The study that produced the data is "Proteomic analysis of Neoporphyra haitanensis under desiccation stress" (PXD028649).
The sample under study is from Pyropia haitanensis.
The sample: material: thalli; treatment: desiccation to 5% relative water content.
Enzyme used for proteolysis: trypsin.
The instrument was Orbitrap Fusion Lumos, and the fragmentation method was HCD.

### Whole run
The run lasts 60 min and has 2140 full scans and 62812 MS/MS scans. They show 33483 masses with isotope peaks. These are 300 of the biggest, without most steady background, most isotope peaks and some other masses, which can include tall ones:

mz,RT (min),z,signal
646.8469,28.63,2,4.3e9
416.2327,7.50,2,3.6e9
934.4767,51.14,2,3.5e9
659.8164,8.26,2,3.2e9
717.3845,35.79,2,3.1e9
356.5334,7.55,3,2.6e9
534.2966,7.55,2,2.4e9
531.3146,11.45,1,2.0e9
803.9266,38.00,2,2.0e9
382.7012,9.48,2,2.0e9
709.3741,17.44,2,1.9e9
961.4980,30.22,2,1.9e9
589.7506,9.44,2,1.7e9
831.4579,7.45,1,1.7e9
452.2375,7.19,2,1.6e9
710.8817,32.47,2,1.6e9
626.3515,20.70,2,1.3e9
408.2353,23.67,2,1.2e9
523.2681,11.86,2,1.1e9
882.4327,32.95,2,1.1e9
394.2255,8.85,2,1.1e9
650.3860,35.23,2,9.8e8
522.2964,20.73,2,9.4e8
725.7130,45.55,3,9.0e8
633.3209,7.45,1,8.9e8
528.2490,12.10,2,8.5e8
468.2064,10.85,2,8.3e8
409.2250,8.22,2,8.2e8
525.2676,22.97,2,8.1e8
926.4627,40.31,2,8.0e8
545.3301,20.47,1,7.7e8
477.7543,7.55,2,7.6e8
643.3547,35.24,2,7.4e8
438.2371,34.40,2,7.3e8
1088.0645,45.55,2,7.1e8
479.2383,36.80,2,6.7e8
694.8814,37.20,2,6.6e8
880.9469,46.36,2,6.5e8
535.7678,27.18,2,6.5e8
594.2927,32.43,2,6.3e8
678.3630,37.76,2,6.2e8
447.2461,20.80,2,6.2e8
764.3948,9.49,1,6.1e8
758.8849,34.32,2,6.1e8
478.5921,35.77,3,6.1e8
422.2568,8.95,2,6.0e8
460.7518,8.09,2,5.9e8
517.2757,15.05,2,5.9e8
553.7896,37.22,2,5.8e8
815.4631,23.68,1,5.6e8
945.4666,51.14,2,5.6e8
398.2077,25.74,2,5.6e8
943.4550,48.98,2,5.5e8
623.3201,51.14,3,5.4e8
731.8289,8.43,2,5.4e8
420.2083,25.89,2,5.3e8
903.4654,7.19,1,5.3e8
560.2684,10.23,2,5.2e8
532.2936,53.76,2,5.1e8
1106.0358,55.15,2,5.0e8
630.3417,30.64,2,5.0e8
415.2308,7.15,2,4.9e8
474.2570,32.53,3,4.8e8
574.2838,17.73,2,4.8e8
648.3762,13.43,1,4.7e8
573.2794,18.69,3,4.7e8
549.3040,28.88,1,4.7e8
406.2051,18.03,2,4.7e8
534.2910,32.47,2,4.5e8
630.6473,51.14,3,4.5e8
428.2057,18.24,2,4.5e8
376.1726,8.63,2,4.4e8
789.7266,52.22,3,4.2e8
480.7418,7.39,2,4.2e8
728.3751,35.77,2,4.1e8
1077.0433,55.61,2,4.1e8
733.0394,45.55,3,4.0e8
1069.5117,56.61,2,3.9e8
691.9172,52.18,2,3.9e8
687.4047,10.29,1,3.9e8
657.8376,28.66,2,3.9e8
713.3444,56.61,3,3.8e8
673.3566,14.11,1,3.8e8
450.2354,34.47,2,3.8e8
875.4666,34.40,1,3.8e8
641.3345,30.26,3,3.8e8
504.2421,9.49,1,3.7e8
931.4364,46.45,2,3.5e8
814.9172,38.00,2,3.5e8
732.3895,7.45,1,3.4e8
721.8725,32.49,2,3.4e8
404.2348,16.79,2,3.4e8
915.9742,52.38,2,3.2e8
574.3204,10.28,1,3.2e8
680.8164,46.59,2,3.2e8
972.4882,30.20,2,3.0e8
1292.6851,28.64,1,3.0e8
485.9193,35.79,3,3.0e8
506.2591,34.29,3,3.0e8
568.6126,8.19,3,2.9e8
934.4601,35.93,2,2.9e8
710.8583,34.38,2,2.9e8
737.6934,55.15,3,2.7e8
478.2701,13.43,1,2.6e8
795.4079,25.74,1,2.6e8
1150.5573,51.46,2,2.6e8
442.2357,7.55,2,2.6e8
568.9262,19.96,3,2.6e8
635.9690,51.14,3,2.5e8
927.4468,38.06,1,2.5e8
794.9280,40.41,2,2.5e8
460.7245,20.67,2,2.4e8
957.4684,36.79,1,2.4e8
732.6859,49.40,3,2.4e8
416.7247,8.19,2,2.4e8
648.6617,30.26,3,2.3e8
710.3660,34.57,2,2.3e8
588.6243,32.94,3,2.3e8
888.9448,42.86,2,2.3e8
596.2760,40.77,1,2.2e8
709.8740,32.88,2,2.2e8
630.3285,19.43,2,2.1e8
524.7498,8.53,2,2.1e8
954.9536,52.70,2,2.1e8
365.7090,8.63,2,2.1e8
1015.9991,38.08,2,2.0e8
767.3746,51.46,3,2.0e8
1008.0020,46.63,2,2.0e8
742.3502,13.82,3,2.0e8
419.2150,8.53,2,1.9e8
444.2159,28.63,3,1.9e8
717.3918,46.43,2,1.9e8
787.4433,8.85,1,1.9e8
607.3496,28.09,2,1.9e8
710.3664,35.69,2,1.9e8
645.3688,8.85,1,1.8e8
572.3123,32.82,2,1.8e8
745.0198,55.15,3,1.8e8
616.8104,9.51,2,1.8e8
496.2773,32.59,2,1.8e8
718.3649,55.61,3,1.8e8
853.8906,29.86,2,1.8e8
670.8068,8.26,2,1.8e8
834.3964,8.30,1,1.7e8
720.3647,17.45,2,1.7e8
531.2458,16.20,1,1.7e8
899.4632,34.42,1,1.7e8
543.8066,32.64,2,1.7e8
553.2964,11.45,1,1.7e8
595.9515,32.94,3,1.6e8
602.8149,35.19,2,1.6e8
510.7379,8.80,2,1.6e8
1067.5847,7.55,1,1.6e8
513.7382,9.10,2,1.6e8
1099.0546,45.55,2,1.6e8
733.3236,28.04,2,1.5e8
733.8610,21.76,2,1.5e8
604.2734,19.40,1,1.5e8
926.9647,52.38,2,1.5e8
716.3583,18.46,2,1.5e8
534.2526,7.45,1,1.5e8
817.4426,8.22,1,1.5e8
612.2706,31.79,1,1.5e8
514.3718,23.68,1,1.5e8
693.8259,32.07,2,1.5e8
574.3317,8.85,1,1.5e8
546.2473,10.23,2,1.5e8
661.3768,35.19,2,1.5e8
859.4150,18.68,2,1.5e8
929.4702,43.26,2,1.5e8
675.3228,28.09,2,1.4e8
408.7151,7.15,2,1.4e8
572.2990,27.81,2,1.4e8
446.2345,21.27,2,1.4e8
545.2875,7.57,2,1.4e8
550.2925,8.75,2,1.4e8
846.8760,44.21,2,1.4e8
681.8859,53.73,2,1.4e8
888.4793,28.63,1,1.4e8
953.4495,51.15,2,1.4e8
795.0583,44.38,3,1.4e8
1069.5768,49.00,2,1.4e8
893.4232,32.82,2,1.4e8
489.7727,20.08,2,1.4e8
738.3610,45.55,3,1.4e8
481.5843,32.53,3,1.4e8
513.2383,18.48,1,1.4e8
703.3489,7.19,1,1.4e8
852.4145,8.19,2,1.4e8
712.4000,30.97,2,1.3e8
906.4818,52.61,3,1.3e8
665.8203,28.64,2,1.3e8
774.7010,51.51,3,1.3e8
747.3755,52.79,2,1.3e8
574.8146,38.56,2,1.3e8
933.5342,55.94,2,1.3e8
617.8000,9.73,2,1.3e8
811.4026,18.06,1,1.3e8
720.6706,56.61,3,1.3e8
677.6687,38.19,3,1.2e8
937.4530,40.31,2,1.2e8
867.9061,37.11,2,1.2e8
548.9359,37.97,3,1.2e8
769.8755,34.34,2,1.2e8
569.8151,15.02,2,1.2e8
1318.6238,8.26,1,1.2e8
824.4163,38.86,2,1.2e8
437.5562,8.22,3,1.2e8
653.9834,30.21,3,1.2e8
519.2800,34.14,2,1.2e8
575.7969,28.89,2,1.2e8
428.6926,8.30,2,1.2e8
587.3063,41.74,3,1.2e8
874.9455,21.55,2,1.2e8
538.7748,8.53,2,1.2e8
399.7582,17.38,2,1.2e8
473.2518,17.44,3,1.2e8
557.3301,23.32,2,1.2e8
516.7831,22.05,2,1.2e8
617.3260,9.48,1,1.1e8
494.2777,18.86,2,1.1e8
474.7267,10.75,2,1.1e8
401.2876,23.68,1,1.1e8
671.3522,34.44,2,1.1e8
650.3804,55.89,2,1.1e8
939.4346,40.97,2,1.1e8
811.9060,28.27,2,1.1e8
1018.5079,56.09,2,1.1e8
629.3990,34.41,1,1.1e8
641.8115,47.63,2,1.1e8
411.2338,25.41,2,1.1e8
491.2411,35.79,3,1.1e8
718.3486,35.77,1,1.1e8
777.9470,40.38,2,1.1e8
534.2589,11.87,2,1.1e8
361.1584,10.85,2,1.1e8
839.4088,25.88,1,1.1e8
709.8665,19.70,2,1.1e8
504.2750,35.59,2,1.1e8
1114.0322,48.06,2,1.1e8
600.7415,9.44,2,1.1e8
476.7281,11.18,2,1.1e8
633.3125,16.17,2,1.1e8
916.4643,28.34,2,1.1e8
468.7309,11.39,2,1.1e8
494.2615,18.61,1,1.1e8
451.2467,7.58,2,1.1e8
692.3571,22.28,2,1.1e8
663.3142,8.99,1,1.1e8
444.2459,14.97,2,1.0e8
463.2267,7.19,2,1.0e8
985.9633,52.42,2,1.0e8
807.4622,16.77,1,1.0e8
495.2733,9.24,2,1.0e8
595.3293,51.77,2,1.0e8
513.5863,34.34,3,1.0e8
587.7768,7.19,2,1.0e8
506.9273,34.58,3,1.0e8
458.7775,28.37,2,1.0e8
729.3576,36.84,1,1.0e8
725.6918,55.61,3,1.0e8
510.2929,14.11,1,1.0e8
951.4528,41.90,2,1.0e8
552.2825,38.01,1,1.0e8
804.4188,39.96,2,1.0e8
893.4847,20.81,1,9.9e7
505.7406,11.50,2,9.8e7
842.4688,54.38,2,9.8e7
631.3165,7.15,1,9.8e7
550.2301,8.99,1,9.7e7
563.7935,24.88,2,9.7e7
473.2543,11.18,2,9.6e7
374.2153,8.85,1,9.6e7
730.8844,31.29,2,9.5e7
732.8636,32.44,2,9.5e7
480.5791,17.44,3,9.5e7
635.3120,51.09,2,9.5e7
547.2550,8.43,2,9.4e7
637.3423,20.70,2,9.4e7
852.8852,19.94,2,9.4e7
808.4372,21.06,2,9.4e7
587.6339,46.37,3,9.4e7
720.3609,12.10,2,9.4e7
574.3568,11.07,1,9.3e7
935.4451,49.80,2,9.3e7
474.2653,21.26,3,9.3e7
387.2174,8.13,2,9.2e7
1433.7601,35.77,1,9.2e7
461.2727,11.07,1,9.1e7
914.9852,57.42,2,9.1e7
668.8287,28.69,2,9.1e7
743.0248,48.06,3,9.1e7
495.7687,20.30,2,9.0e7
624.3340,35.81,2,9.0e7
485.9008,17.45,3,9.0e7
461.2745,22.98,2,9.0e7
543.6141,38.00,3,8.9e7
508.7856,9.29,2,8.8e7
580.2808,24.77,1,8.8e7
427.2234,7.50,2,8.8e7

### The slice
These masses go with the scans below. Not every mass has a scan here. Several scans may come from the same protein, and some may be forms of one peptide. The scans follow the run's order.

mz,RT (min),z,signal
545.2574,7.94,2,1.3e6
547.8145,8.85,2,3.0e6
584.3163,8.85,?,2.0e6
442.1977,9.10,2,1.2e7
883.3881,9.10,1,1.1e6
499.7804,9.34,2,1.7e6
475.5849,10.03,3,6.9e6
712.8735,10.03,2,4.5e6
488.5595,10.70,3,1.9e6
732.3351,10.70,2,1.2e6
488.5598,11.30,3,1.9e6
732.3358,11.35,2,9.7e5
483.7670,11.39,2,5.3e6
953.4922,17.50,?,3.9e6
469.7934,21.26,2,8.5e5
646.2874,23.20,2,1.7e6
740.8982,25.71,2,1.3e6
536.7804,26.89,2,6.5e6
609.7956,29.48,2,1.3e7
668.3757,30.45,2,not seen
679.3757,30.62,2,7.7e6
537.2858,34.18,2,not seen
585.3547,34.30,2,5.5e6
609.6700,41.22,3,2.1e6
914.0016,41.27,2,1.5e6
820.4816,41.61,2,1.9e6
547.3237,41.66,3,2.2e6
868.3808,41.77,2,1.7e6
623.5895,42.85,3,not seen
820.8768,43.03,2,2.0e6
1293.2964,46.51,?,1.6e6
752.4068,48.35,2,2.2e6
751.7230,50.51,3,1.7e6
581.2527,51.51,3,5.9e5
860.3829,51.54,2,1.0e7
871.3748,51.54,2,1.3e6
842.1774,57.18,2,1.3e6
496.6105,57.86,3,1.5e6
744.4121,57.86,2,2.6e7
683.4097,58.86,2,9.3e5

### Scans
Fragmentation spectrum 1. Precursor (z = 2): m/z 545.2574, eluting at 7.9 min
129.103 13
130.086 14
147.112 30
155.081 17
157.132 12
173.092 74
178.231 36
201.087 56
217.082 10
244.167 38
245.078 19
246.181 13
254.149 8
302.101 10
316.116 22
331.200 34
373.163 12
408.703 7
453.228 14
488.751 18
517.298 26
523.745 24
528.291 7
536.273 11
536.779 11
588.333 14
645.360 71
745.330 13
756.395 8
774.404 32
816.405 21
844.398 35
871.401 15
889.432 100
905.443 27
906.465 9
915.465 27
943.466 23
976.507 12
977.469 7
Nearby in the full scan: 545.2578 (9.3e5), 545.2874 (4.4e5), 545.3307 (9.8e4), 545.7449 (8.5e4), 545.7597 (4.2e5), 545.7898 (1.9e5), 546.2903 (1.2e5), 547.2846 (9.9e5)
Candidate peptides:
1. AEDEGASVSPK (confidence 99%)
Source protein: Uncharacterized protein (I4F81_009017, A0ACC3C979, Pyropia yezoensis)
Matched peaks:
mz,ion
129.103,y1-H2O
130.086,y1-NH3
147.112,y1
173.092,a2
201.087,b2
217.082,internal-ED-CO
244.167,y2
245.078,internal-ED
302.101,internal-DEG
316.116,b3
331.200,y3
517.298,y5
588.333,y6
645.360,y7
756.395,y8-H2O
774.404,y8
889.432,y9

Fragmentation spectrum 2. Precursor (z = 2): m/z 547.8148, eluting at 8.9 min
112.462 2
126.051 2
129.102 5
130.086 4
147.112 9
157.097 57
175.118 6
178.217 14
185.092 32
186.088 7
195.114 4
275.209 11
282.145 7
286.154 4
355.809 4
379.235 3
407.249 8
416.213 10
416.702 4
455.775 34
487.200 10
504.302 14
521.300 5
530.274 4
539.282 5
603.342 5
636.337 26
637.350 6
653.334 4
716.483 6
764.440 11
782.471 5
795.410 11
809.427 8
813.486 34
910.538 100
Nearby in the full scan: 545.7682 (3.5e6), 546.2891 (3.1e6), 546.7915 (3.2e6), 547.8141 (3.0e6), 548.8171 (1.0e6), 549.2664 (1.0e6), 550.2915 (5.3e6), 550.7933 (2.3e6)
Candidate peptides:
1. SPPPIAAADKK (confidence 99%)
Source protein: Uncharacterized protein (I4F81_000294, A0ACC3BIS3, Pyropia yezoensis)
Matched peaks:
mz,ion
129.102,y1-H2O
130.086,y1-NH3
147.112,y1
157.097,a2
185.092,b2
195.114,internal-PP
275.209,y2
282.145,b3
379.235,internal-PPIA
407.249,y8++
455.775,y9++
504.302,y10++
539.282,internal-PIAAAD
603.342,y6
813.486,y8
910.538,y9

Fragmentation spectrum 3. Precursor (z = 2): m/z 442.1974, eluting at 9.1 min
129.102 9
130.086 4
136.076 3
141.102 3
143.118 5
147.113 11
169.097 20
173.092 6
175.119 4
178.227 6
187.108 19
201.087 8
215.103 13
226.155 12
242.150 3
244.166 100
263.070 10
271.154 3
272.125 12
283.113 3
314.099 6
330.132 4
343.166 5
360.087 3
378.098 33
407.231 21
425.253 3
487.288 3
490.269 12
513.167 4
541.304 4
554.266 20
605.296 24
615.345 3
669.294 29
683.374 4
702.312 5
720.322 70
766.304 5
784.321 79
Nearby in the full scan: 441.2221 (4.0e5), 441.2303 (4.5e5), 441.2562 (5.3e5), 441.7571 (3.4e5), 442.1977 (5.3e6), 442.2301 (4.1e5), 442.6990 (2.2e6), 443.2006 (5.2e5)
Candidate peptides:
1. VDDM(ox)YPK (confidence 99%)
Source protein: Uncharacterized protein (I4F81_003210, A0ACC3BSY8, Pyropia yezoensis)
Matched peaks:
mz,ion
129.102,y1-H2O
130.086,y1-NH3
136.076,Y immonium
147.113,y1
187.108,a2
215.103,b2
226.155,y2-H2O
244.166,y2
263.070,internal-DM(ox)
330.132,b3
378.098,internal-DDM(ox)
407.231,y3
490.269,y4-CH4SO
554.266,y4
605.296,y5-CH4SO
669.294,y5
720.322,y6-CH4SO
766.304,y6-H2O
784.321,y6

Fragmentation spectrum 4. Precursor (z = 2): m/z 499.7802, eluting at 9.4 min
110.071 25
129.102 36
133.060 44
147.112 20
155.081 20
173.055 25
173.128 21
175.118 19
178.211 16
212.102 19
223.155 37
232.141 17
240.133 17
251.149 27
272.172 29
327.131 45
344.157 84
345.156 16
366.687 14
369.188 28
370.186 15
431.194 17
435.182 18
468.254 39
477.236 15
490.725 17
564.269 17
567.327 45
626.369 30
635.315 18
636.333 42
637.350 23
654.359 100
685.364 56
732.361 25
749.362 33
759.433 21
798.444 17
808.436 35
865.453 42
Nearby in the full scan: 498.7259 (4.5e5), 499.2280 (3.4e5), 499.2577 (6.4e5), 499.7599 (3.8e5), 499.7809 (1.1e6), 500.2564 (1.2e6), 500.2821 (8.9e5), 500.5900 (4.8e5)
Candidate peptides: no reliable match

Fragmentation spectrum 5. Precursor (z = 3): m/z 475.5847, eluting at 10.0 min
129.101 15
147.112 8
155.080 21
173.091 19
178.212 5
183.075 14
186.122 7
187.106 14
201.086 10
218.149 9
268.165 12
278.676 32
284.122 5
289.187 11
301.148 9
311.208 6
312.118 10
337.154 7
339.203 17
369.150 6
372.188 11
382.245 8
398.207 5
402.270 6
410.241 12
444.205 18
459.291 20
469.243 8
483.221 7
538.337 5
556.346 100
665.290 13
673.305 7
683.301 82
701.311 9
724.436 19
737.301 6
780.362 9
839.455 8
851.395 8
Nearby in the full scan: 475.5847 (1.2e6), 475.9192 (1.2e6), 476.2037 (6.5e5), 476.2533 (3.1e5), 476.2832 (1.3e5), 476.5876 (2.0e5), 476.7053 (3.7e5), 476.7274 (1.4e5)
Candidate peptides:
1. EAEAGKDPAPGLAAK (confidence 99%)
Source protein: Uncharacterized protein (I4F81_000294, A0ACC3BIS3, Pyropia yezoensis)
Matched peaks:
mz,ion
129.101,y1-H2O
147.112,y1
155.080,internal-PG
173.091,a2
183.075,b2-H2O
186.122,internal-GK
201.086,b2
218.149,y2
268.165,internal-PGL
278.676,y6++
284.122,internal-DPA
289.187,y3
301.148,internal-GKD
312.118,b3-H2O
339.203,internal-APGL
372.188,internal-AGKD
402.270,y4
410.241,internal-PGLAA
459.291,y5
556.346,y6
683.301,b7-H2O
701.311,b7
724.436,y8
780.362,b8-H2O
839.455,y9
851.395,b9-H2O

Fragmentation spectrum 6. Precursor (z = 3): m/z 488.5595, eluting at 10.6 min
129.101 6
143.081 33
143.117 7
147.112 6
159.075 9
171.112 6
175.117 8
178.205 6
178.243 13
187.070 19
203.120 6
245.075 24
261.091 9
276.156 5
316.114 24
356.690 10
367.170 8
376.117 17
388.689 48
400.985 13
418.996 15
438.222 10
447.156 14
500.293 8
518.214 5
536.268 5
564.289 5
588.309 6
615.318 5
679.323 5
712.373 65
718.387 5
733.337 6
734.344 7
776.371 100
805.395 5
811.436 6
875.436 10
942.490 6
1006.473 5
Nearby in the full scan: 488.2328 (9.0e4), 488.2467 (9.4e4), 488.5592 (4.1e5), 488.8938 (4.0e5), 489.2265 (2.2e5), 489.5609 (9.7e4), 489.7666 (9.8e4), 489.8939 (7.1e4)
Candidate peptides:
1. AAADEMVPDM(ox)NKR (confidence 99%)
Source protein: Uncharacterized protein (I4F81_000658, A0ACC3BJB2, Pyropia yezoensis)
Matched peaks:
mz,ion
143.081,b2
175.117,y1
316.114,internal-ADE
356.690,y6-CH4SO++
376.117,internal-DEM
388.689,y6++
438.222,y7++
447.156,internal-ADEM
500.293,y4-CH4SO
564.289,y4
615.318,y5-CH4SO
679.323,y5
712.373,y6-CH4SO
776.371,y6
811.436,y7-CH4SO
875.436,y7
1006.473,y8

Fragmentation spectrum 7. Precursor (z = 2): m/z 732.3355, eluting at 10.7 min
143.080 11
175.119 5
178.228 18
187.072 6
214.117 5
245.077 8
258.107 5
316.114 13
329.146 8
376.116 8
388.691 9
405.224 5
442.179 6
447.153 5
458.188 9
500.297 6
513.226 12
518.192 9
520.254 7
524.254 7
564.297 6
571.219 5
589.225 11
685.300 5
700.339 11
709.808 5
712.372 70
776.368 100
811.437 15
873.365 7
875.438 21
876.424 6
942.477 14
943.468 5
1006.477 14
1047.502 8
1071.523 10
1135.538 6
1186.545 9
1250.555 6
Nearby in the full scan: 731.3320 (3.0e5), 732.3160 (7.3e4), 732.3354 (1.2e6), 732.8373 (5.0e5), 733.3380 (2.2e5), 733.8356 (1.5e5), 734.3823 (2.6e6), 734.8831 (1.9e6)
The same neutral mass as scan 6, at another charge and at about the same time. Recurring here: scan 6's b2, y1, y4, y6, y6++, y7 and y8.
Candidate peptides:
1. AAADEMVPDM(ox)NKR (confidence 99%)
Source protein: Uncharacterized protein (I4F81_000658, A0ACC3BJB2, Pyropia yezoensis)
Matched peaks:
mz,ion
143.080,b2
175.119,y1
187.072,internal-AD
214.117,b3
245.077,internal-DE
258.107,internal-AAD
316.114,internal-ADE
329.146,b4
376.116,internal-DEM
388.691,y6++
447.153,internal-ADEM
458.188,b5
564.297,y4
571.219,b6-H2O
589.225,b6
712.372,y6-CH4SO
776.368,y6
811.437,y7-CH4SO
875.438,y7
942.477,y8-CH4SO
1006.477,y8
1071.523,y9-CH4SO
1135.538,y9
1186.545,y10-CH4SO
1250.555,y10

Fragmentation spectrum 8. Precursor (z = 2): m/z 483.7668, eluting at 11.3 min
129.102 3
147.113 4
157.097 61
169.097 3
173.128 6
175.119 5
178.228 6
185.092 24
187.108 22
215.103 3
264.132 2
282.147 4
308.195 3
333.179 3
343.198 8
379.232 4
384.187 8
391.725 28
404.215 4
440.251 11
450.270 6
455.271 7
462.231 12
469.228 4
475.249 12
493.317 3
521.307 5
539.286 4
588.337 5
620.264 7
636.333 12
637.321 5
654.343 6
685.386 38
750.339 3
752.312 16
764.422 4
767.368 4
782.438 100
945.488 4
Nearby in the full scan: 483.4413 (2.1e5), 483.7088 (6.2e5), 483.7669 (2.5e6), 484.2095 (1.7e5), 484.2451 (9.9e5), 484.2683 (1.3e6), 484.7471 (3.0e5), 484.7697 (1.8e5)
Compared with scan 2, the neutral mass is about 128.10 Da lighter. Recurring here: scan 2's b2, b3 and y1. Moved by the same mass, divided by the ion's charge: that scan's y6 to 475.249 (y5 here), y8 to 685.386 (y7 here), y8++ to 343.198 (y7++ here), y9 to 782.438 (y8 here), y9++ to 391.725 (y8++ here).
Candidate peptides:
1. SPPPIAAADK (confidence 99%)
Source protein: Uncharacterized protein (I4F81_000294, A0ACC3BIS3, Pyropia yezoensis)
Matched peaks:
mz,ion
129.102,y1-H2O
147.113,y1
157.097,a2
185.092,b2
264.132,b3-H2O
282.147,b3
308.195,internal-PPI
333.179,y3
343.198,y7++
379.232,internal-PPIA
391.725,y8++
404.215,y4
440.251,y9++
450.270,internal-PPIAA
475.249,y5
521.307,internal-PPIAAA
539.286,internal-PIAAAD
588.337,y6
685.386,y7
764.422,y8-H2O
782.438,y8

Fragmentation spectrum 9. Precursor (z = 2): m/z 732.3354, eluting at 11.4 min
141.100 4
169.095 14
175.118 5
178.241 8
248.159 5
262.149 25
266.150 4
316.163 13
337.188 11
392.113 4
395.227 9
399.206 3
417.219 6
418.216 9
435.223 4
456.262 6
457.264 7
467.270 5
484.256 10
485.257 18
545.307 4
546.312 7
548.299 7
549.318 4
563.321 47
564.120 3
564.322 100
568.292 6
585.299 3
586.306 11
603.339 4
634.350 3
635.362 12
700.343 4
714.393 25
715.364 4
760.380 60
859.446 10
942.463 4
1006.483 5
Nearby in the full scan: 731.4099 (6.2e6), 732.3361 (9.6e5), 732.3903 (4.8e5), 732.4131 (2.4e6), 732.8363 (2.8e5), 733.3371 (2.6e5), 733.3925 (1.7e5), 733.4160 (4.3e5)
Candidate peptides:
1. AAADEM(ox)VPDMNKR (confidence 85%)
Source protein: Uncharacterized protein (I4F81_000658, A0ACC3BJB2, Pyropia yezoensis)
Matched peaks:
mz,ion
175.118,y1
548.299,y4
760.380,y6
859.446,y7
1006.483,y8

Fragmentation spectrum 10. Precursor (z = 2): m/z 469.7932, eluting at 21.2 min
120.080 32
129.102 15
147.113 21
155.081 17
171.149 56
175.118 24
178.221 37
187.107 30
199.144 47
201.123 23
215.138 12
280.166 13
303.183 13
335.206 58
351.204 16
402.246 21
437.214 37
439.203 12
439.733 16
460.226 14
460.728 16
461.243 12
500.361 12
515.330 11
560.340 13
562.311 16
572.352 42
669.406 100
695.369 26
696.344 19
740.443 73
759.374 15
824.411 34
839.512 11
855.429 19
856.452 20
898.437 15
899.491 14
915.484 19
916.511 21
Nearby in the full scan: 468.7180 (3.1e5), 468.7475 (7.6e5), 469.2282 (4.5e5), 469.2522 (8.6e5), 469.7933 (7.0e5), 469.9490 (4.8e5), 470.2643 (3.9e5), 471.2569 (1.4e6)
Candidate peptides:
1. VVAPGIVGAR (confidence 99%)
Source protein: Uncharacterized protein (I4F81_011739, A0ACC3CGP5, Pyropia yezoensis)
Matched peaks:
mz,ion
155.081,internal-PG
171.149,a2
175.118,y1
199.144,b2
335.206,y7++
402.246,y4
515.330,y5
572.352,y6
669.406,y7
740.443,y8
839.512,y9

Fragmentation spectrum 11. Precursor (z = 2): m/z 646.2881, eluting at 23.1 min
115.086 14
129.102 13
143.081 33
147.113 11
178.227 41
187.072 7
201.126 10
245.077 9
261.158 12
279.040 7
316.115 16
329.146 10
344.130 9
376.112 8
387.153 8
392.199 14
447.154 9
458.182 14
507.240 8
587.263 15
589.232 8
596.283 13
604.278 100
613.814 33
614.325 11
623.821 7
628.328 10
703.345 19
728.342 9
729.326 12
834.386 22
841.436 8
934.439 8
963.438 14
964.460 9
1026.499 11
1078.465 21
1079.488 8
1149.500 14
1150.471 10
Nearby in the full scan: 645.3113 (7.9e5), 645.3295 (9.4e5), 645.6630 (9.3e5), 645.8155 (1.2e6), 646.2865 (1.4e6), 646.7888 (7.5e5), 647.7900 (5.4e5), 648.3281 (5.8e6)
Against scan 7, this peptide measures about 172.09 Da lighter. Shared peaks include that scan's b2, b4, b5 and b6. Shifted by that mass: scan 7's y4 to 392.199 (y3 here), y6 to 604.278 (y5 here), y7 to 703.345 (y6 here), y8 to 834.386 (y7 here), y9 to 963.438 (y8 here).
Candidate peptides:
1. AAADEMVPDMNK (confidence 99%)
Source protein: Uncharacterized protein (I4F81_000658, A0ACC3BJB2, Pyropia yezoensis)
Matched peaks:
mz,ion
115.086,a2
129.102,y1-H2O
143.081,b2
147.113,y1
187.072,internal-AD
245.077,internal-DE
261.158,y2
316.115,internal-ADE
329.146,b4
344.130,internal-PDM
387.153,internal-AADE
392.199,y3
447.154,internal-ADEM
458.182,b5
589.232,b6
604.278,y5
703.345,y6
834.386,y7
963.438,y8
1078.465,y9
1149.500,y10

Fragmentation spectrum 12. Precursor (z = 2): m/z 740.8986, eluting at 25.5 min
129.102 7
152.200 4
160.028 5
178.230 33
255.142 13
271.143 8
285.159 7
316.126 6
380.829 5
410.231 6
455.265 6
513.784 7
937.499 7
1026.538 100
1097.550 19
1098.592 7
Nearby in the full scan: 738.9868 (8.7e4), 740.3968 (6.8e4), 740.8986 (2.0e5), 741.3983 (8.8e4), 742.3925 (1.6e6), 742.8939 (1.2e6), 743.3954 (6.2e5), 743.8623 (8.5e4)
Candidate peptides:
1. VGNLAPADVAANAAAR (confidence 60%)
Source protein: Uncharacterized protein (I4F81_011739, A0ACC3CGP5, Pyropia yezoensis), if the peptide is right
Matched peaks:
mz,ion
129.102,a2
271.143,b3
455.265,b5
1026.538,y11
1097.550,y12

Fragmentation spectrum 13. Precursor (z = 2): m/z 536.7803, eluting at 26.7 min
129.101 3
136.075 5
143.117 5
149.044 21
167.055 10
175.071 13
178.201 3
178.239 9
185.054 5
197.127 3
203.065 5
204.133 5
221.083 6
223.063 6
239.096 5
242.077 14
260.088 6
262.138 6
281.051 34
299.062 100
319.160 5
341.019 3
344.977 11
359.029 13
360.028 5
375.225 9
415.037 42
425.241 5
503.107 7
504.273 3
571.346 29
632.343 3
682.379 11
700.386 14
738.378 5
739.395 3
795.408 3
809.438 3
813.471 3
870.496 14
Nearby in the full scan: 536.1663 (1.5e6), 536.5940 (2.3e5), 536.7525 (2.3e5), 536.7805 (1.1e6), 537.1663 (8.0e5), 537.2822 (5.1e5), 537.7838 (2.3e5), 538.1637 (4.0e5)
Candidate peptides:
1. DSGLEPVLDK (confidence 99%)
Source protein: Uncharacterized protein (I4F81_000294, A0ACC3BIS3, Pyropia yezoensis)
Matched peaks:
mz,ion
129.101,y1-H2O
175.071,a2
185.054,b2-H2O
203.065,b2
242.077,b3-H2O
260.088,b3
262.138,y2
375.225,y3
425.241,internal-PVLD
571.346,y5
682.379,y6-H2O
700.386,y6
813.471,y7
870.496,y8

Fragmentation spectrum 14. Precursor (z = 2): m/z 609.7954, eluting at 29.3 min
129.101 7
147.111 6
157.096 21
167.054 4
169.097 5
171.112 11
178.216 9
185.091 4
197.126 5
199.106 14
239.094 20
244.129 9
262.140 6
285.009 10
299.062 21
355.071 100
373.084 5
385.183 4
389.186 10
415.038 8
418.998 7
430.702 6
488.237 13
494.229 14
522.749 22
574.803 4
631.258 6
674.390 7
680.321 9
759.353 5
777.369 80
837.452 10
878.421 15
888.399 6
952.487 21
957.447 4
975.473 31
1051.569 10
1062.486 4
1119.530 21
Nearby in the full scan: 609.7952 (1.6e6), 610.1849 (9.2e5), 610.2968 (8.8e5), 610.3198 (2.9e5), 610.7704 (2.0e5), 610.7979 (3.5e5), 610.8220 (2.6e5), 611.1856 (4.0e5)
Candidate peptides:
1. VGSPTPWTMDK (confidence 99%)
Source protein: Uncharacterized protein (I4F81_003210, A0ACC3BSY8, Pyropia yezoensis)
Matched peaks:
mz,ion
129.101,a2
147.111,y1
157.096,b2
185.091,internal-SP
244.129,b3
262.140,y2
389.186,y6++
430.702,y7-H2O++
488.237,y8++
494.229,y4
522.749,y9-H2O++
631.258,internal-PWTMD
759.353,y6-H2O
777.369,y6
878.421,y7
957.447,b9
975.473,y8
1062.486,y9
1119.530,y10

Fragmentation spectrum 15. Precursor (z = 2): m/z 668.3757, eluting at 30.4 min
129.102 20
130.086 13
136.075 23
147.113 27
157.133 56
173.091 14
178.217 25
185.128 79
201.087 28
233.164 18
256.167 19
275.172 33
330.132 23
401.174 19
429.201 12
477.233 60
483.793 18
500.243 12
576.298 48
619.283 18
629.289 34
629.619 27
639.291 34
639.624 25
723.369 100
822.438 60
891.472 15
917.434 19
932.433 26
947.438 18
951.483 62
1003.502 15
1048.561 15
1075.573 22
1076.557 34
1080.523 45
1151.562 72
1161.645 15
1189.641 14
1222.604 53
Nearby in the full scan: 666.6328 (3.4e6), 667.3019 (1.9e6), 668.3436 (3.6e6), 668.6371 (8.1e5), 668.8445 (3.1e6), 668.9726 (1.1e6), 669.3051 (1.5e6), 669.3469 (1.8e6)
Candidate peptides:
1. LFYVRPDNALK (confidence 70%)
Source protein: Uncharacterized protein (I4F81_004393, A0ACC3BW55, Pyropia yezoensis), if the peptide is right
Matched peaks:
mz,ion
129.102,y1-H2O
130.086,y1-NH3
136.075,Y immonium
147.113,y1
233.164,a2
891.472,b7
1048.561,a9
1075.573,y9
1076.557,b9
1161.645,a10
1189.641,b10

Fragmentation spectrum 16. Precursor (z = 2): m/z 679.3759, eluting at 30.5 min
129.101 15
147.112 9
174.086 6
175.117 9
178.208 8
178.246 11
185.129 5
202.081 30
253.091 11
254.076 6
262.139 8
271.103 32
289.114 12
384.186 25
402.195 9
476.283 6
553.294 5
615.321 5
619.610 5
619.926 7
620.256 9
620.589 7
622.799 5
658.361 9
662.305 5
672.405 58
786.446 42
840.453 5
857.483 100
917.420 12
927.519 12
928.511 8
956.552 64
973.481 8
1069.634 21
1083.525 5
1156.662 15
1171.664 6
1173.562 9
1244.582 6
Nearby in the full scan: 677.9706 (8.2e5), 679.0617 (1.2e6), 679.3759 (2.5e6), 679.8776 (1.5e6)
Candidate peptides:
1. NSSLVANPVSTIR (confidence 99%)
Source protein: Uncharacterized protein (I4F81_000062, A0ACC3BHT7, Pyropia yezoensis)
Matched peaks:
mz,ion
174.086,a2
175.117,y1
202.081,b2
271.103,b3-H2O
289.114,b3
384.186,b4-H2O
402.195,b4
476.283,y4
672.405,y6
786.446,y7
840.453,y8-NH3
857.483,y8
956.552,y9
1069.634,y10
1156.662,y11

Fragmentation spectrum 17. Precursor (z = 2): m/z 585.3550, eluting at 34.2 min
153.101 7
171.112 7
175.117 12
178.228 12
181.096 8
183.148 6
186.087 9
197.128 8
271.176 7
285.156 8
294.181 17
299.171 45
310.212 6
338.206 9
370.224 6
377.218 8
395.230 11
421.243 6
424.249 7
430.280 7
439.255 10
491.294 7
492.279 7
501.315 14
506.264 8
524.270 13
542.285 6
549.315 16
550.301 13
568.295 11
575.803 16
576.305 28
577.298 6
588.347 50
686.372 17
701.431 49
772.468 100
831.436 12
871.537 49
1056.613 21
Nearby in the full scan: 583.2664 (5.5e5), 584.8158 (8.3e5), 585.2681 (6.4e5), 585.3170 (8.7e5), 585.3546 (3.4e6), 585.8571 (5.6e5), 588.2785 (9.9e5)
Candidate peptides:
1. IGQVALSAAALR (confidence 99%)
Source protein: Uncharacterized protein (I4F81_000062, A0ACC3BHT7, Pyropia yezoensis)
Matched peaks:
mz,ion
153.101,b2-H2O
171.112,b2
175.117,y1
186.087,internal-GQ
271.176,a3
285.156,internal-GQV
299.171,b3
430.280,y4
491.294,y10-H2O++
501.315,y5
588.347,y6
701.431,y7
772.468,y8
871.537,y9
1056.613,y11

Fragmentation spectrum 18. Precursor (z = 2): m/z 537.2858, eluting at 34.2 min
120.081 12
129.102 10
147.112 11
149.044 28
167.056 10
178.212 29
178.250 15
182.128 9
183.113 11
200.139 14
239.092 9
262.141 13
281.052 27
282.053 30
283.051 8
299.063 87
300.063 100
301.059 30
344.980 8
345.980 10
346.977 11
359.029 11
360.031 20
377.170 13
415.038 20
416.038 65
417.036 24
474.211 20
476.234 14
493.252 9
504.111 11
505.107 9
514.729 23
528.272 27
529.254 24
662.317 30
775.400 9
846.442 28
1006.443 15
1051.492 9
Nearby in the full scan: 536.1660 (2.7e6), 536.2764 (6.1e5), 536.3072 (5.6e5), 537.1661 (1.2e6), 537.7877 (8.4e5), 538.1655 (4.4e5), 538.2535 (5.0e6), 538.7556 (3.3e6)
Candidate peptides:
1. QVALWVDDK (confidence 99%)
Source protein: Uncharacterized protein (I4F81_007137, A0ACC3C372, Pyropia yezoensis)
Matched peaks:
mz,ion
129.102,y1-H2O
147.112,y1
200.139,a2
262.141,y2
377.170,y3
476.234,y4
528.272,p-H2O++
662.317,y5
775.400,y6
846.442,y7

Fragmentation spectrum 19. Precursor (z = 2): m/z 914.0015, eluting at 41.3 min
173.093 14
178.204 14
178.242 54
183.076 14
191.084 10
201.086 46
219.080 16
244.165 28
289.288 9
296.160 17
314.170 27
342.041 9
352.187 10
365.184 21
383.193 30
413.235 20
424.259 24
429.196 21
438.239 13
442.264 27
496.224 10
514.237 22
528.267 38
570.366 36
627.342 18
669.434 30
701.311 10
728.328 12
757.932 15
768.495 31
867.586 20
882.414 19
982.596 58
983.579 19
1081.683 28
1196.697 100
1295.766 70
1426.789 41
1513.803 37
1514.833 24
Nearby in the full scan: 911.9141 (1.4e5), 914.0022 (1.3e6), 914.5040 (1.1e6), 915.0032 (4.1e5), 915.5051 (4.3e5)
Candidate peptides:
1. EALSMVDVDVVVKPTPK (confidence 99%)
Source protein: Uncharacterized protein (I4F81_004393, A0ACC3BW55, Pyropia yezoensis)
Matched peaks:
mz,ion
173.093,a2
183.076,b2-H2O
191.084,internal-SM-CO
201.086,b2
219.080,internal-SM
244.165,y2
296.160,b3-H2O
314.170,b3
383.193,b4-H2O
413.235,internal-VDVV
424.259,y4-H2O
429.196,internal-VDVD
442.264,y4
514.237,b5-H2O
570.366,y5
669.434,y6
728.328,b7-H2O
768.495,y7
982.596,y9
1081.683,y10
1196.697,y11
1295.766,y12
1426.789,y13
1513.803,y14

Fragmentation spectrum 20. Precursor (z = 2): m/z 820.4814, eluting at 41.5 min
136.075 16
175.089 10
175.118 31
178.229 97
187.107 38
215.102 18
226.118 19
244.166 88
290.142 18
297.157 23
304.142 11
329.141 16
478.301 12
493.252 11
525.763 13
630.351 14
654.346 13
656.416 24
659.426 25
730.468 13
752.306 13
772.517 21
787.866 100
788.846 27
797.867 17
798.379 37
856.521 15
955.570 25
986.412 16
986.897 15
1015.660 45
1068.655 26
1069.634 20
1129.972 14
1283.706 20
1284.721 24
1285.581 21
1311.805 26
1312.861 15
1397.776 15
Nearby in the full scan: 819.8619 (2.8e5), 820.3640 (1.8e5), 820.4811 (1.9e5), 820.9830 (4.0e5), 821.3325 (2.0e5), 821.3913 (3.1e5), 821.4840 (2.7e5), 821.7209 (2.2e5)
Candidate peptides:
1. DVNPQAPVHILVIPK (confidence 90%)
Source protein: Uncharacterized protein (I4F81_010981, A0ACC3CEH5, Pyropia yezoensis)
Matched peaks:
mz,ion
187.107,a2
215.102,b2
244.166,y2
297.157,internal-PQA
329.141,b3
656.416,y12++
1015.660,y9
1283.706,b12
1284.721,b12 iso1
1311.805,y12

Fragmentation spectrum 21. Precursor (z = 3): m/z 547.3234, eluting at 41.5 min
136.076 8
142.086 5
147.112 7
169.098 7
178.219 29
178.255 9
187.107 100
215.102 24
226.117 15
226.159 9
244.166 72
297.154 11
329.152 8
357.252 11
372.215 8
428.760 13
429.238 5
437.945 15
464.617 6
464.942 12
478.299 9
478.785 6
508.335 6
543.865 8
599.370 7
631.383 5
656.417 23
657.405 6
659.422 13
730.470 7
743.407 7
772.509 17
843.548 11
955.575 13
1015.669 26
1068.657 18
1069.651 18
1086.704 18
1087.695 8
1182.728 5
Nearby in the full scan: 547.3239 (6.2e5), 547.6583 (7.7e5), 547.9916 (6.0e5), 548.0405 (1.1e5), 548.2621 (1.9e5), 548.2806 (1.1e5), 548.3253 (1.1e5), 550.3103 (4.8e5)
The same neutral mass as scan 20, in a different charge state and at about the same time. The peaks in common include scan 20's b2, y2, y9 and y12++.
Candidate peptides:
1. DVNPQAPVHILVIPK (confidence 99%)
Source protein: Uncharacterized protein (I4F81_010981, A0ACC3CEH5, Pyropia yezoensis)
Matched peaks:
mz,ion
147.112,y1
169.098,internal-AP
187.107,a2
215.102,b2
226.117,internal-PQ
244.166,y2
297.154,internal-PQA
329.152,b3
357.252,y3
437.945,y12+++
508.335,y9++
543.865,y10++
599.370,y11-NH3++
656.417,y12++
659.422,internal-PVHILV
1015.669,y9
1086.704,y10

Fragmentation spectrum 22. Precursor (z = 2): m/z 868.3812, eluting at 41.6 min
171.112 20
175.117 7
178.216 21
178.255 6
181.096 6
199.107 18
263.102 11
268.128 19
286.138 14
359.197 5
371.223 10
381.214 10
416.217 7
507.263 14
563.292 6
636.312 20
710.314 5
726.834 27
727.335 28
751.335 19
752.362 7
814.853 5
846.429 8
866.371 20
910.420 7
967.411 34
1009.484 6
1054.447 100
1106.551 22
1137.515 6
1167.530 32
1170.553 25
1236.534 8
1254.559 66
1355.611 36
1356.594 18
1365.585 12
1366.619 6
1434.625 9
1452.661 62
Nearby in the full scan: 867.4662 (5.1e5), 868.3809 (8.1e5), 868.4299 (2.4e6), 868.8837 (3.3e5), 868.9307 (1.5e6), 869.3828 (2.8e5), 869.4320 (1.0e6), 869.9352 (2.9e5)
Candidate peptides:
1. FDSDTPYSIM(ox)FGPDK (confidence 99%)
Source protein: Uncharacterized protein (I4F81_000294, A0ACC3BIS3, Pyropia yezoensis)
Matched peaks:
mz,ion
263.102,b2
359.197,y3
416.217,y4
563.292,y5
636.312,y11++
710.314,y6
910.420,y8
1106.551,y10-CH4SO
1170.553,y10
1254.559,y11-NH3

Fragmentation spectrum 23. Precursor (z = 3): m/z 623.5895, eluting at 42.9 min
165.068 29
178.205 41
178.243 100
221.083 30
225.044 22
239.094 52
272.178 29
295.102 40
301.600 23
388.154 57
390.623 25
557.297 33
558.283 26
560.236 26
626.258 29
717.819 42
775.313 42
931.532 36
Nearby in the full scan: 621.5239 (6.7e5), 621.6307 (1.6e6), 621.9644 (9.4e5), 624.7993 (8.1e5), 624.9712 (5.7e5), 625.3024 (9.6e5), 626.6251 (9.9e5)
Candidate peptides: no peptide assigned

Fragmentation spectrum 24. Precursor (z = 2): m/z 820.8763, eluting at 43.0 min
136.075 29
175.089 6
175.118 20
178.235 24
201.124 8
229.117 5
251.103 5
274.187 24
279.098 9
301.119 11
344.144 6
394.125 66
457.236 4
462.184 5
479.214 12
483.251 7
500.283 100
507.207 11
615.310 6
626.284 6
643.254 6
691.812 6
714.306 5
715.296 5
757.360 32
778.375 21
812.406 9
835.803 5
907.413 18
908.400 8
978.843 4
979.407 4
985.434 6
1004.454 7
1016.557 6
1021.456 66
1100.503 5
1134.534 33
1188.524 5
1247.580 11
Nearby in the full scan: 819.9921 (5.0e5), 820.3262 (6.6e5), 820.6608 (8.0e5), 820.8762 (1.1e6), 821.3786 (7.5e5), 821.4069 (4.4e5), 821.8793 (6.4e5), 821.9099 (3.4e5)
Candidate peptides:
1. YDDLLNEYDPEVR (confidence 99%)
Source protein: Uncharacterized protein (I4F81_004869, A0ACC3BX32, Pyropia yezoensis)
Matched peaks:
mz,ion
136.075,Y immonium
175.118,y1
201.124,internal-DL-CO
229.117,internal-DL
251.103,a2
274.187,y2
279.098,b2
344.144,internal-DDL
394.125,b3
479.214,a4
483.251,y4-NH3
500.283,y4
507.207,b4
615.310,y5
778.375,y6
907.413,y7
1021.456,y8
1134.534,y9

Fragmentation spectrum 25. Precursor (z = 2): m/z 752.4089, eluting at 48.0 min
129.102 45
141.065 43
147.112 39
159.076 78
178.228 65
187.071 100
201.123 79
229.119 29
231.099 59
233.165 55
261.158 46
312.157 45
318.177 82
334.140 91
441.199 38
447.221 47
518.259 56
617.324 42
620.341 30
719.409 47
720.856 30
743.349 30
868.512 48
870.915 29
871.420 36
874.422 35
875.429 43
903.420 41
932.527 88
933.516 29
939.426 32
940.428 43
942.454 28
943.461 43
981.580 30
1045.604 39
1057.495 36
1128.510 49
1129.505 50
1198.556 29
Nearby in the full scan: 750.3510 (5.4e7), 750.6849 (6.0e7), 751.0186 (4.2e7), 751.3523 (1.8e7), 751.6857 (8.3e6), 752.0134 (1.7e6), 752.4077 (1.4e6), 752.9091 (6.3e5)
Candidate peptides:
1. EVTEINVVM(ox)AALAK (confidence 90%)
Source protein: Uncharacterized protein (I4F81_003210, A0ACC3BSY8, Pyropia yezoensis)
Matched peaks:
mz,ion
129.102,y1-H2O
147.112,y1
201.123,a2
229.119,b2
312.157,b3-H2O
441.199,b4-H2O
620.341,y6
719.409,y7
932.527,y9
1045.604,y10

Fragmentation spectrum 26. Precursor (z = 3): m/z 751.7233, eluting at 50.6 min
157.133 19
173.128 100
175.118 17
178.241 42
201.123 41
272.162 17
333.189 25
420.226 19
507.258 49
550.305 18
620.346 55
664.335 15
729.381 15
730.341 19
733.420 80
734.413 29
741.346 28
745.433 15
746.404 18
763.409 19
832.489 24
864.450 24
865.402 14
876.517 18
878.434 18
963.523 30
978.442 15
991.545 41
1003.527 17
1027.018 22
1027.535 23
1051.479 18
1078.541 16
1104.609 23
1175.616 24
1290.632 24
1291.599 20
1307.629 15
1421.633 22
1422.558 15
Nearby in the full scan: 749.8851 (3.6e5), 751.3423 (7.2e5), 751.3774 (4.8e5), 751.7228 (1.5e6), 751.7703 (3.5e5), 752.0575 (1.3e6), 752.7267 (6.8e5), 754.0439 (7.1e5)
Candidate peptides:
1. SLALEHVNVDGDGNVLLSSWK (confidence 99%)
Source protein: Uncharacterized protein (I4F81_000658, A0ACC3BJB2, Pyropia yezoensis)
Matched peaks:
mz,ion
173.128,a2
201.123,b2
272.162,b3
333.189,y2
420.226,y3
507.258,y4
620.346,y5
733.420,y6
832.489,y7
864.450,b8
963.523,b9
1027.018,y19++
1078.541,b10
1175.616,y11
1290.632,y12
1307.629,b13

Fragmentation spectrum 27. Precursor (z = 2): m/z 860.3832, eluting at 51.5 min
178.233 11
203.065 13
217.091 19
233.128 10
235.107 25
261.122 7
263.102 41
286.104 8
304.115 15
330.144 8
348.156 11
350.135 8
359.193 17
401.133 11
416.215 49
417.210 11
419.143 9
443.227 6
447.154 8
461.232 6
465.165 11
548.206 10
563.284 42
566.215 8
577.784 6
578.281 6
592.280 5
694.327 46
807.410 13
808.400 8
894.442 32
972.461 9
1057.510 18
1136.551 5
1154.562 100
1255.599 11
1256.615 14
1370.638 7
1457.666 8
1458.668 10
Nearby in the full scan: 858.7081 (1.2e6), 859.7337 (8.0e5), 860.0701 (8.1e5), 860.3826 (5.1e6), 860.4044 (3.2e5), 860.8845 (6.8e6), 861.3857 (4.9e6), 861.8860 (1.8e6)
Compared with scan 22, the neutral mass is about 16.00 Da lighter. Recurring here: scan 22's b2, y3, y4 and y5. Moved by the same mass: that scan's y6 to 694.327, y8 to 894.442, y10 to 1154.562.
Candidate peptides:
1. FDSDTPYSIMFGPDK (confidence 99%)
Source protein: Uncharacterized protein (I4F81_000294, A0ACC3BIS3, Pyropia yezoensis)
Matched peaks:
mz,ion
203.065,internal-DS
233.128,internal-PY-CO
235.107,a2
261.122,internal-PY
263.102,b2
286.104,internal-SDT-H2O
304.115,internal-SDT
330.144,internal-PYS-H2O
348.156,internal-PYS
350.135,b3
359.193,y3
416.215,y4
419.143,internal-DSDT
447.154,b4-H2O
465.165,b4
548.206,b5-H2O
563.284,y5
566.215,b5
577.784,y10++
578.281,y10++ iso1
592.280,internal-PYSIM
694.327,y6
807.410,y7
894.442,y8
1057.510,y9
1136.551,y10-H2O
1154.562,y10
1255.599,y11
1370.638,y12
1457.666,y13
1458.668,y13 iso1

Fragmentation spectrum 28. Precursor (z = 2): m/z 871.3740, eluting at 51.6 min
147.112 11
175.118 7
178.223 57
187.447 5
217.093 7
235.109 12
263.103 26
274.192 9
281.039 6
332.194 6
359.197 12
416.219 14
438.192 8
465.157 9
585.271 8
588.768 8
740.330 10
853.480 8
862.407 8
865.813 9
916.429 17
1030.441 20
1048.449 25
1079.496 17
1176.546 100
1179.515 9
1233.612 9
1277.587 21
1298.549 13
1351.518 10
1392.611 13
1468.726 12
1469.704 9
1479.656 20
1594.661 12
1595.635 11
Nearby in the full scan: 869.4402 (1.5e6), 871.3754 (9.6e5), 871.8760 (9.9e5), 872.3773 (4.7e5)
Compared with scan 27, this peptide measures about 21.98 Da heavier. Recurring here: that scan's b2 and b4. Shifted by that mass: that scan's y4 to 438.192, y5 to 585.271, y8 to 916.429, y9 to 1079.496, y10 to 1176.546.
Candidate peptides:
1. FDSDTPYSIMFGPDK plus a sodium ion in place of a proton (+21.982 Da), site not determined (confidence 90%)
Source protein: Uncharacterized protein (I4F81_000294, A0ACC3BIS3, Pyropia yezoensis)
Matched peaks:
mz,ion
147.112,y1
235.109,a2
263.103,b2
438.192,y4
465.157,b4
585.271,y5
588.768,y10++
740.330,y13++
916.429,y8
1079.496,y9
1176.546,y10
1277.587,y11
1392.611,y12
1479.656,y13
1594.661,y14
1595.635,b14

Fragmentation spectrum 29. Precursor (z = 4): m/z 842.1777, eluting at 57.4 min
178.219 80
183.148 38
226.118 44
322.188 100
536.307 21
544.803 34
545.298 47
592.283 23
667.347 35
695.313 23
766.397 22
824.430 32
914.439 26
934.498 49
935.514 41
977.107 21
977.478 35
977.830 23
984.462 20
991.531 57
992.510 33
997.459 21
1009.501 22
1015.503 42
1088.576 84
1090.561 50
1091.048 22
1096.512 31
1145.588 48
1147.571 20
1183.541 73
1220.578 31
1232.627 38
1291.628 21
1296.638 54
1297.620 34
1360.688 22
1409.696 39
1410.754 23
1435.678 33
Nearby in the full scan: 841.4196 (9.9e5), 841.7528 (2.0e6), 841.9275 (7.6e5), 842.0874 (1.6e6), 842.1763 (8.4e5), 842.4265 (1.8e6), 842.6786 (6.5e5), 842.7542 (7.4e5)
Candidate peptides:
1. GPAPLSLALEHVNVDGDGNVLLSSWKEEDFR selected as M+1 (confidence 60%)
Source protein: Uncharacterized protein (I4F81_000658, A0ACC3BJB2, Pyropia yezoensis), if the peptide is right
Matched peaks:
mz,ion
226.118,b3
322.188,y2
592.283,y9++
1096.512,y8
1183.541,y9
1296.638,y10
1409.696,y11

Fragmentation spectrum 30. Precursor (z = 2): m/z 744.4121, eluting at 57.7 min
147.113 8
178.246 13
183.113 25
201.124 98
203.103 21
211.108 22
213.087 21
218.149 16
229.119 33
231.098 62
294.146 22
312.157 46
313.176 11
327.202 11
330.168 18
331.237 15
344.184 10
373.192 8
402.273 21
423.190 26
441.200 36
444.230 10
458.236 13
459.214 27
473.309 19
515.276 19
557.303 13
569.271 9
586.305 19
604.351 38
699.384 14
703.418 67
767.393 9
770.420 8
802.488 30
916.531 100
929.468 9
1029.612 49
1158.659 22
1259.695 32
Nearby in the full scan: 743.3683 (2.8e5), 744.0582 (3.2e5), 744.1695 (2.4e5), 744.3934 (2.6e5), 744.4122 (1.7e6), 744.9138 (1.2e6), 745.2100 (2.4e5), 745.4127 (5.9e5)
Compared with scan 25, the neutral mass is about 15.99 Da lighter. Shared peaks include that scan's b2 and y1. Shifted by that mass: scan 25's y6 to 604.351, y7 to 703.418, y9 to 916.531, y10 to 1029.612.
Candidate peptides:
1. EVTEINVVMAALAK (confidence 99%)
Source protein: Uncharacterized protein (I4F81_003210, A0ACC3BSY8, Pyropia yezoensis)
Matched peaks:
mz,ion
147.113,y1
201.124,a2
203.103,internal-TE-CO
211.108,b2-H2O
213.087,internal-TE-H2O
218.149,y2
229.119,b2
231.098,internal-TE
312.157,b3-H2O
327.202,internal-INV
330.168,b3
331.237,y3
344.184,internal-TEI
373.192,internal-VMAA
402.273,y4
441.200,b4-H2O
444.230,internal-NVVM
459.214,b4
473.309,y5
604.351,y6
703.418,y7
767.393,b7-H2O
802.488,y8
916.531,y9
1029.612,y10
1158.659,y11
1259.695,y12

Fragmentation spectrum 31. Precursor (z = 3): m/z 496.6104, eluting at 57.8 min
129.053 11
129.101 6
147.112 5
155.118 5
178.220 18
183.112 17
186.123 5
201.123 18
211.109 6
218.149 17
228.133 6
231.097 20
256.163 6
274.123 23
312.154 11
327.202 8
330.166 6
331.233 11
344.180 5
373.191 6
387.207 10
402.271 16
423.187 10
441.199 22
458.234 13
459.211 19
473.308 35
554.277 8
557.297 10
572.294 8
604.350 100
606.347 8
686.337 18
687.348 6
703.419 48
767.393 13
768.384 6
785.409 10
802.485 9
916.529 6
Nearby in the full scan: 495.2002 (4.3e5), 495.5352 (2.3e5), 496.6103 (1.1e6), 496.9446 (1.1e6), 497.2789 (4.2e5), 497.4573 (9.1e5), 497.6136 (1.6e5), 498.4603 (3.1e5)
Same neutral mass as scan 30, at another charge and at about the same time. Recurring here: scan 30's y2, y3, y4, y5, y6, y7, y8 and y9.
Candidate peptides:
1. EVTEINVVMAALAK (confidence 99%)
Source protein: Uncharacterized protein (I4F81_003210, A0ACC3BSY8, Pyropia yezoensis)
Matched peaks:
mz,ion
129.101,y1-H2O
147.112,y1
201.123,a2
211.109,b2-H2O
218.149,y2
228.133,internal-IN
231.097,internal-TE
256.163,internal-AAL
274.123,internal-MAA
312.154,b3-H2O
327.202,internal-INV
330.166,b3
331.233,y3
344.180,internal-TEI
373.191,internal-VMAA
387.207,internal-MAAL
402.271,y4
441.199,b4-H2O
459.211,b4
473.308,y5
554.277,b5-H2O
572.294,b5
604.350,y6
686.337,b6
703.419,y7
767.393,b7-H2O
768.384,b7-NH3
785.409,b7
802.485,y8
916.529,y9

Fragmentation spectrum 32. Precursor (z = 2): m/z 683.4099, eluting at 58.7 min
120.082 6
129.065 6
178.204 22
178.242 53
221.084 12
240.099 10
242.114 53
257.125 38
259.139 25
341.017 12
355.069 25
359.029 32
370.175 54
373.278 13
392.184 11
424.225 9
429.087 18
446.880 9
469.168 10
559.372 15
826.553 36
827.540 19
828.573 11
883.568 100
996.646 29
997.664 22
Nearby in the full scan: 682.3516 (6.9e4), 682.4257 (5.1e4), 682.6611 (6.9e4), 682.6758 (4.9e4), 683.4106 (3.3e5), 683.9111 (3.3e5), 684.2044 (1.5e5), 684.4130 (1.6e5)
Candidate peptides:
1. (ac)-AQQLGPVASVLLK (confidence 99%)
Source protein: Uncharacterized protein (I4F81_004869, A0ACC3BX32, Pyropia yezoensis)
Matched peaks:
mz,ion
242.114,b2
257.125,internal-QQ
370.175,b3
373.278,y3
559.372,y5
826.553,y8
883.568,y9
996.646,y10

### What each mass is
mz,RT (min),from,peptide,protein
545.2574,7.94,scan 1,AEDEGASVSPK,Uncharacterized protein (A0ACC3C979)
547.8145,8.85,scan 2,SPPPIAAADKK,Uncharacterized protein (A0ACC3BIS3)
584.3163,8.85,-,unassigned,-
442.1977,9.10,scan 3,VDDM(ox)YPK,Uncharacterized protein (A0ACC3BSY8)
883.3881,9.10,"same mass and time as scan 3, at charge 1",VDDM(ox)YPK,Uncharacterized protein (A0ACC3BSY8)
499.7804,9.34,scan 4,unassigned,-
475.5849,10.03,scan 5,EAEAGKDPAPGLAAK,Uncharacterized protein (A0ACC3BIS3)
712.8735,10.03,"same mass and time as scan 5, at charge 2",EAEAGKDPAPGLAAK,Uncharacterized protein (A0ACC3BIS3)
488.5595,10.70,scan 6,AAADEMVPDM(ox)NKR,Uncharacterized protein (A0ACC3BJB2)
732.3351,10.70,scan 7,AAADEMVPDM(ox)NKR,Uncharacterized protein (A0ACC3BJB2)
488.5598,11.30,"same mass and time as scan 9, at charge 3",AAADEM(ox)VPDMNKR,Uncharacterized protein (A0ACC3BJB2)
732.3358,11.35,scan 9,AAADEM(ox)VPDMNKR,Uncharacterized protein (A0ACC3BJB2)
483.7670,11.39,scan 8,SPPPIAAADK,Uncharacterized protein (A0ACC3BIS3)
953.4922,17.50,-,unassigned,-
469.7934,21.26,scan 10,VVAPGIVGAR,Uncharacterized protein (A0ACC3CGP5)
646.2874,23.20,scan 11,AAADEMVPDMNK,Uncharacterized protein (A0ACC3BJB2)
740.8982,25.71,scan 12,VGNLAPADVAANAAAR (uncertain),"Uncharacterized protein (A0ACC3CGP5), if the peptide is right"
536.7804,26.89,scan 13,DSGLEPVLDK,Uncharacterized protein (A0ACC3BIS3)
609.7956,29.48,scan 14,VGSPTPWTMDK,Uncharacterized protein (A0ACC3BSY8)
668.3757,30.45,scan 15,LFYVRPDNALK (uncertain),"Uncharacterized protein (A0ACC3BW55), if the peptide is right"
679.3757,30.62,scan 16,NSSLVANPVSTIR,Uncharacterized protein (A0ACC3BHT7)
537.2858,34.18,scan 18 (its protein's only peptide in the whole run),QVALWVDDK,Uncharacterized protein (A0ACC3C372) (rests on one peptide)
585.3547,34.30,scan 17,IGQVALSAAALR,Uncharacterized protein (A0ACC3BHT7)
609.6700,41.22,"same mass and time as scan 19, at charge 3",EALSMVDVDVVVKPTPK,Uncharacterized protein (A0ACC3BW55)
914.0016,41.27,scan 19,EALSMVDVDVVVKPTPK,Uncharacterized protein (A0ACC3BW55)
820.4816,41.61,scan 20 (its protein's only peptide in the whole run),DVNPQAPVHILVIPK,Uncharacterized protein (A0ACC3CEH5) (rests on one peptide)
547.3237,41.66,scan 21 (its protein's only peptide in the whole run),DVNPQAPVHILVIPK,Uncharacterized protein (A0ACC3CEH5) (rests on one peptide)
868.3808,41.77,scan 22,FDSDTPYSIM(ox)FGPDK,Uncharacterized protein (A0ACC3BIS3)
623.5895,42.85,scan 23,unassigned,-
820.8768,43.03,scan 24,YDDLLNEYDPEVR,Uncharacterized protein (A0ACC3BX32)
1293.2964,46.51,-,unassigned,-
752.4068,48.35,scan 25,EVTEINVVM(ox)AALAK,Uncharacterized protein (A0ACC3BSY8)
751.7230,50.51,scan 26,SLALEHVNVDGDGNVLLSSWK,Uncharacterized protein (A0ACC3BJB2)
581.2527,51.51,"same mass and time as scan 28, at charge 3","FDSDTPYSIMFGPDK and a sodium ion in place of a proton (+21.982 Da), position not fixed by the fragments",Uncharacterized protein (A0ACC3BIS3)
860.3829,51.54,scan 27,FDSDTPYSIMFGPDK,Uncharacterized protein (A0ACC3BIS3)
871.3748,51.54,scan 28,"FDSDTPYSIMFGPDK and a sodium ion in place of a proton (+21.982 Da), position not fixed by the fragments",Uncharacterized protein (A0ACC3BIS3)
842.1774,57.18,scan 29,GPAPLSLALEHVNVDGDGNVLLSSWKEEDFR selected as M+1 (uncertain),"Uncharacterized protein (A0ACC3BJB2), if the peptide is right"
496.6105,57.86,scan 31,EVTEINVVMAALAK,Uncharacterized protein (A0ACC3BSY8)
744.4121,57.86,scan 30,EVTEINVVMAALAK,Uncharacterized protein (A0ACC3BSY8)
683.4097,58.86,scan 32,(ac)-AQQLGPVASVLLK,Uncharacterized protein (A0ACC3BX32)

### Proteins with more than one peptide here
- Scans 2, 5, 8, 13, 22, 27 and 28: 5 peptides of Uncharacterized protein (I4F81_000294, A0ACC3BIS3, Pyropia yezoensis). These scans cover residues 227-241, 269-279, 522-536 and 557-566 of its 655 residues.
- Scans 3, 14, 25, 30 and 31: 3 peptides of Uncharacterized protein (I4F81_003210, A0ACC3BSY8, Pyropia yezoensis). These scans cover residues 88-101 and 125-142 of its 151 residues.
- Scans 6, 7, 9, 11 and 26: 3 peptides of Uncharacterized protein (I4F81_000658, A0ACC3BJB2, Pyropia yezoensis). These scans cover residues 129-141 and 271-291 of its 305 residues. Scan 29 may belong here too.
- Scans 16 and 17: 2 peptides of Uncharacterized protein (I4F81_000062, A0ACC3BHT7, Pyropia yezoensis). These scans cover residues 258-269 and 388-400 of its 482 residues.
- Scans 24 and 32: 2 peptides of Uncharacterized protein (I4F81_004869, A0ACC3BX32, Pyropia yezoensis). These scans cover residues 2-14 and 44-56 of its 119 residues.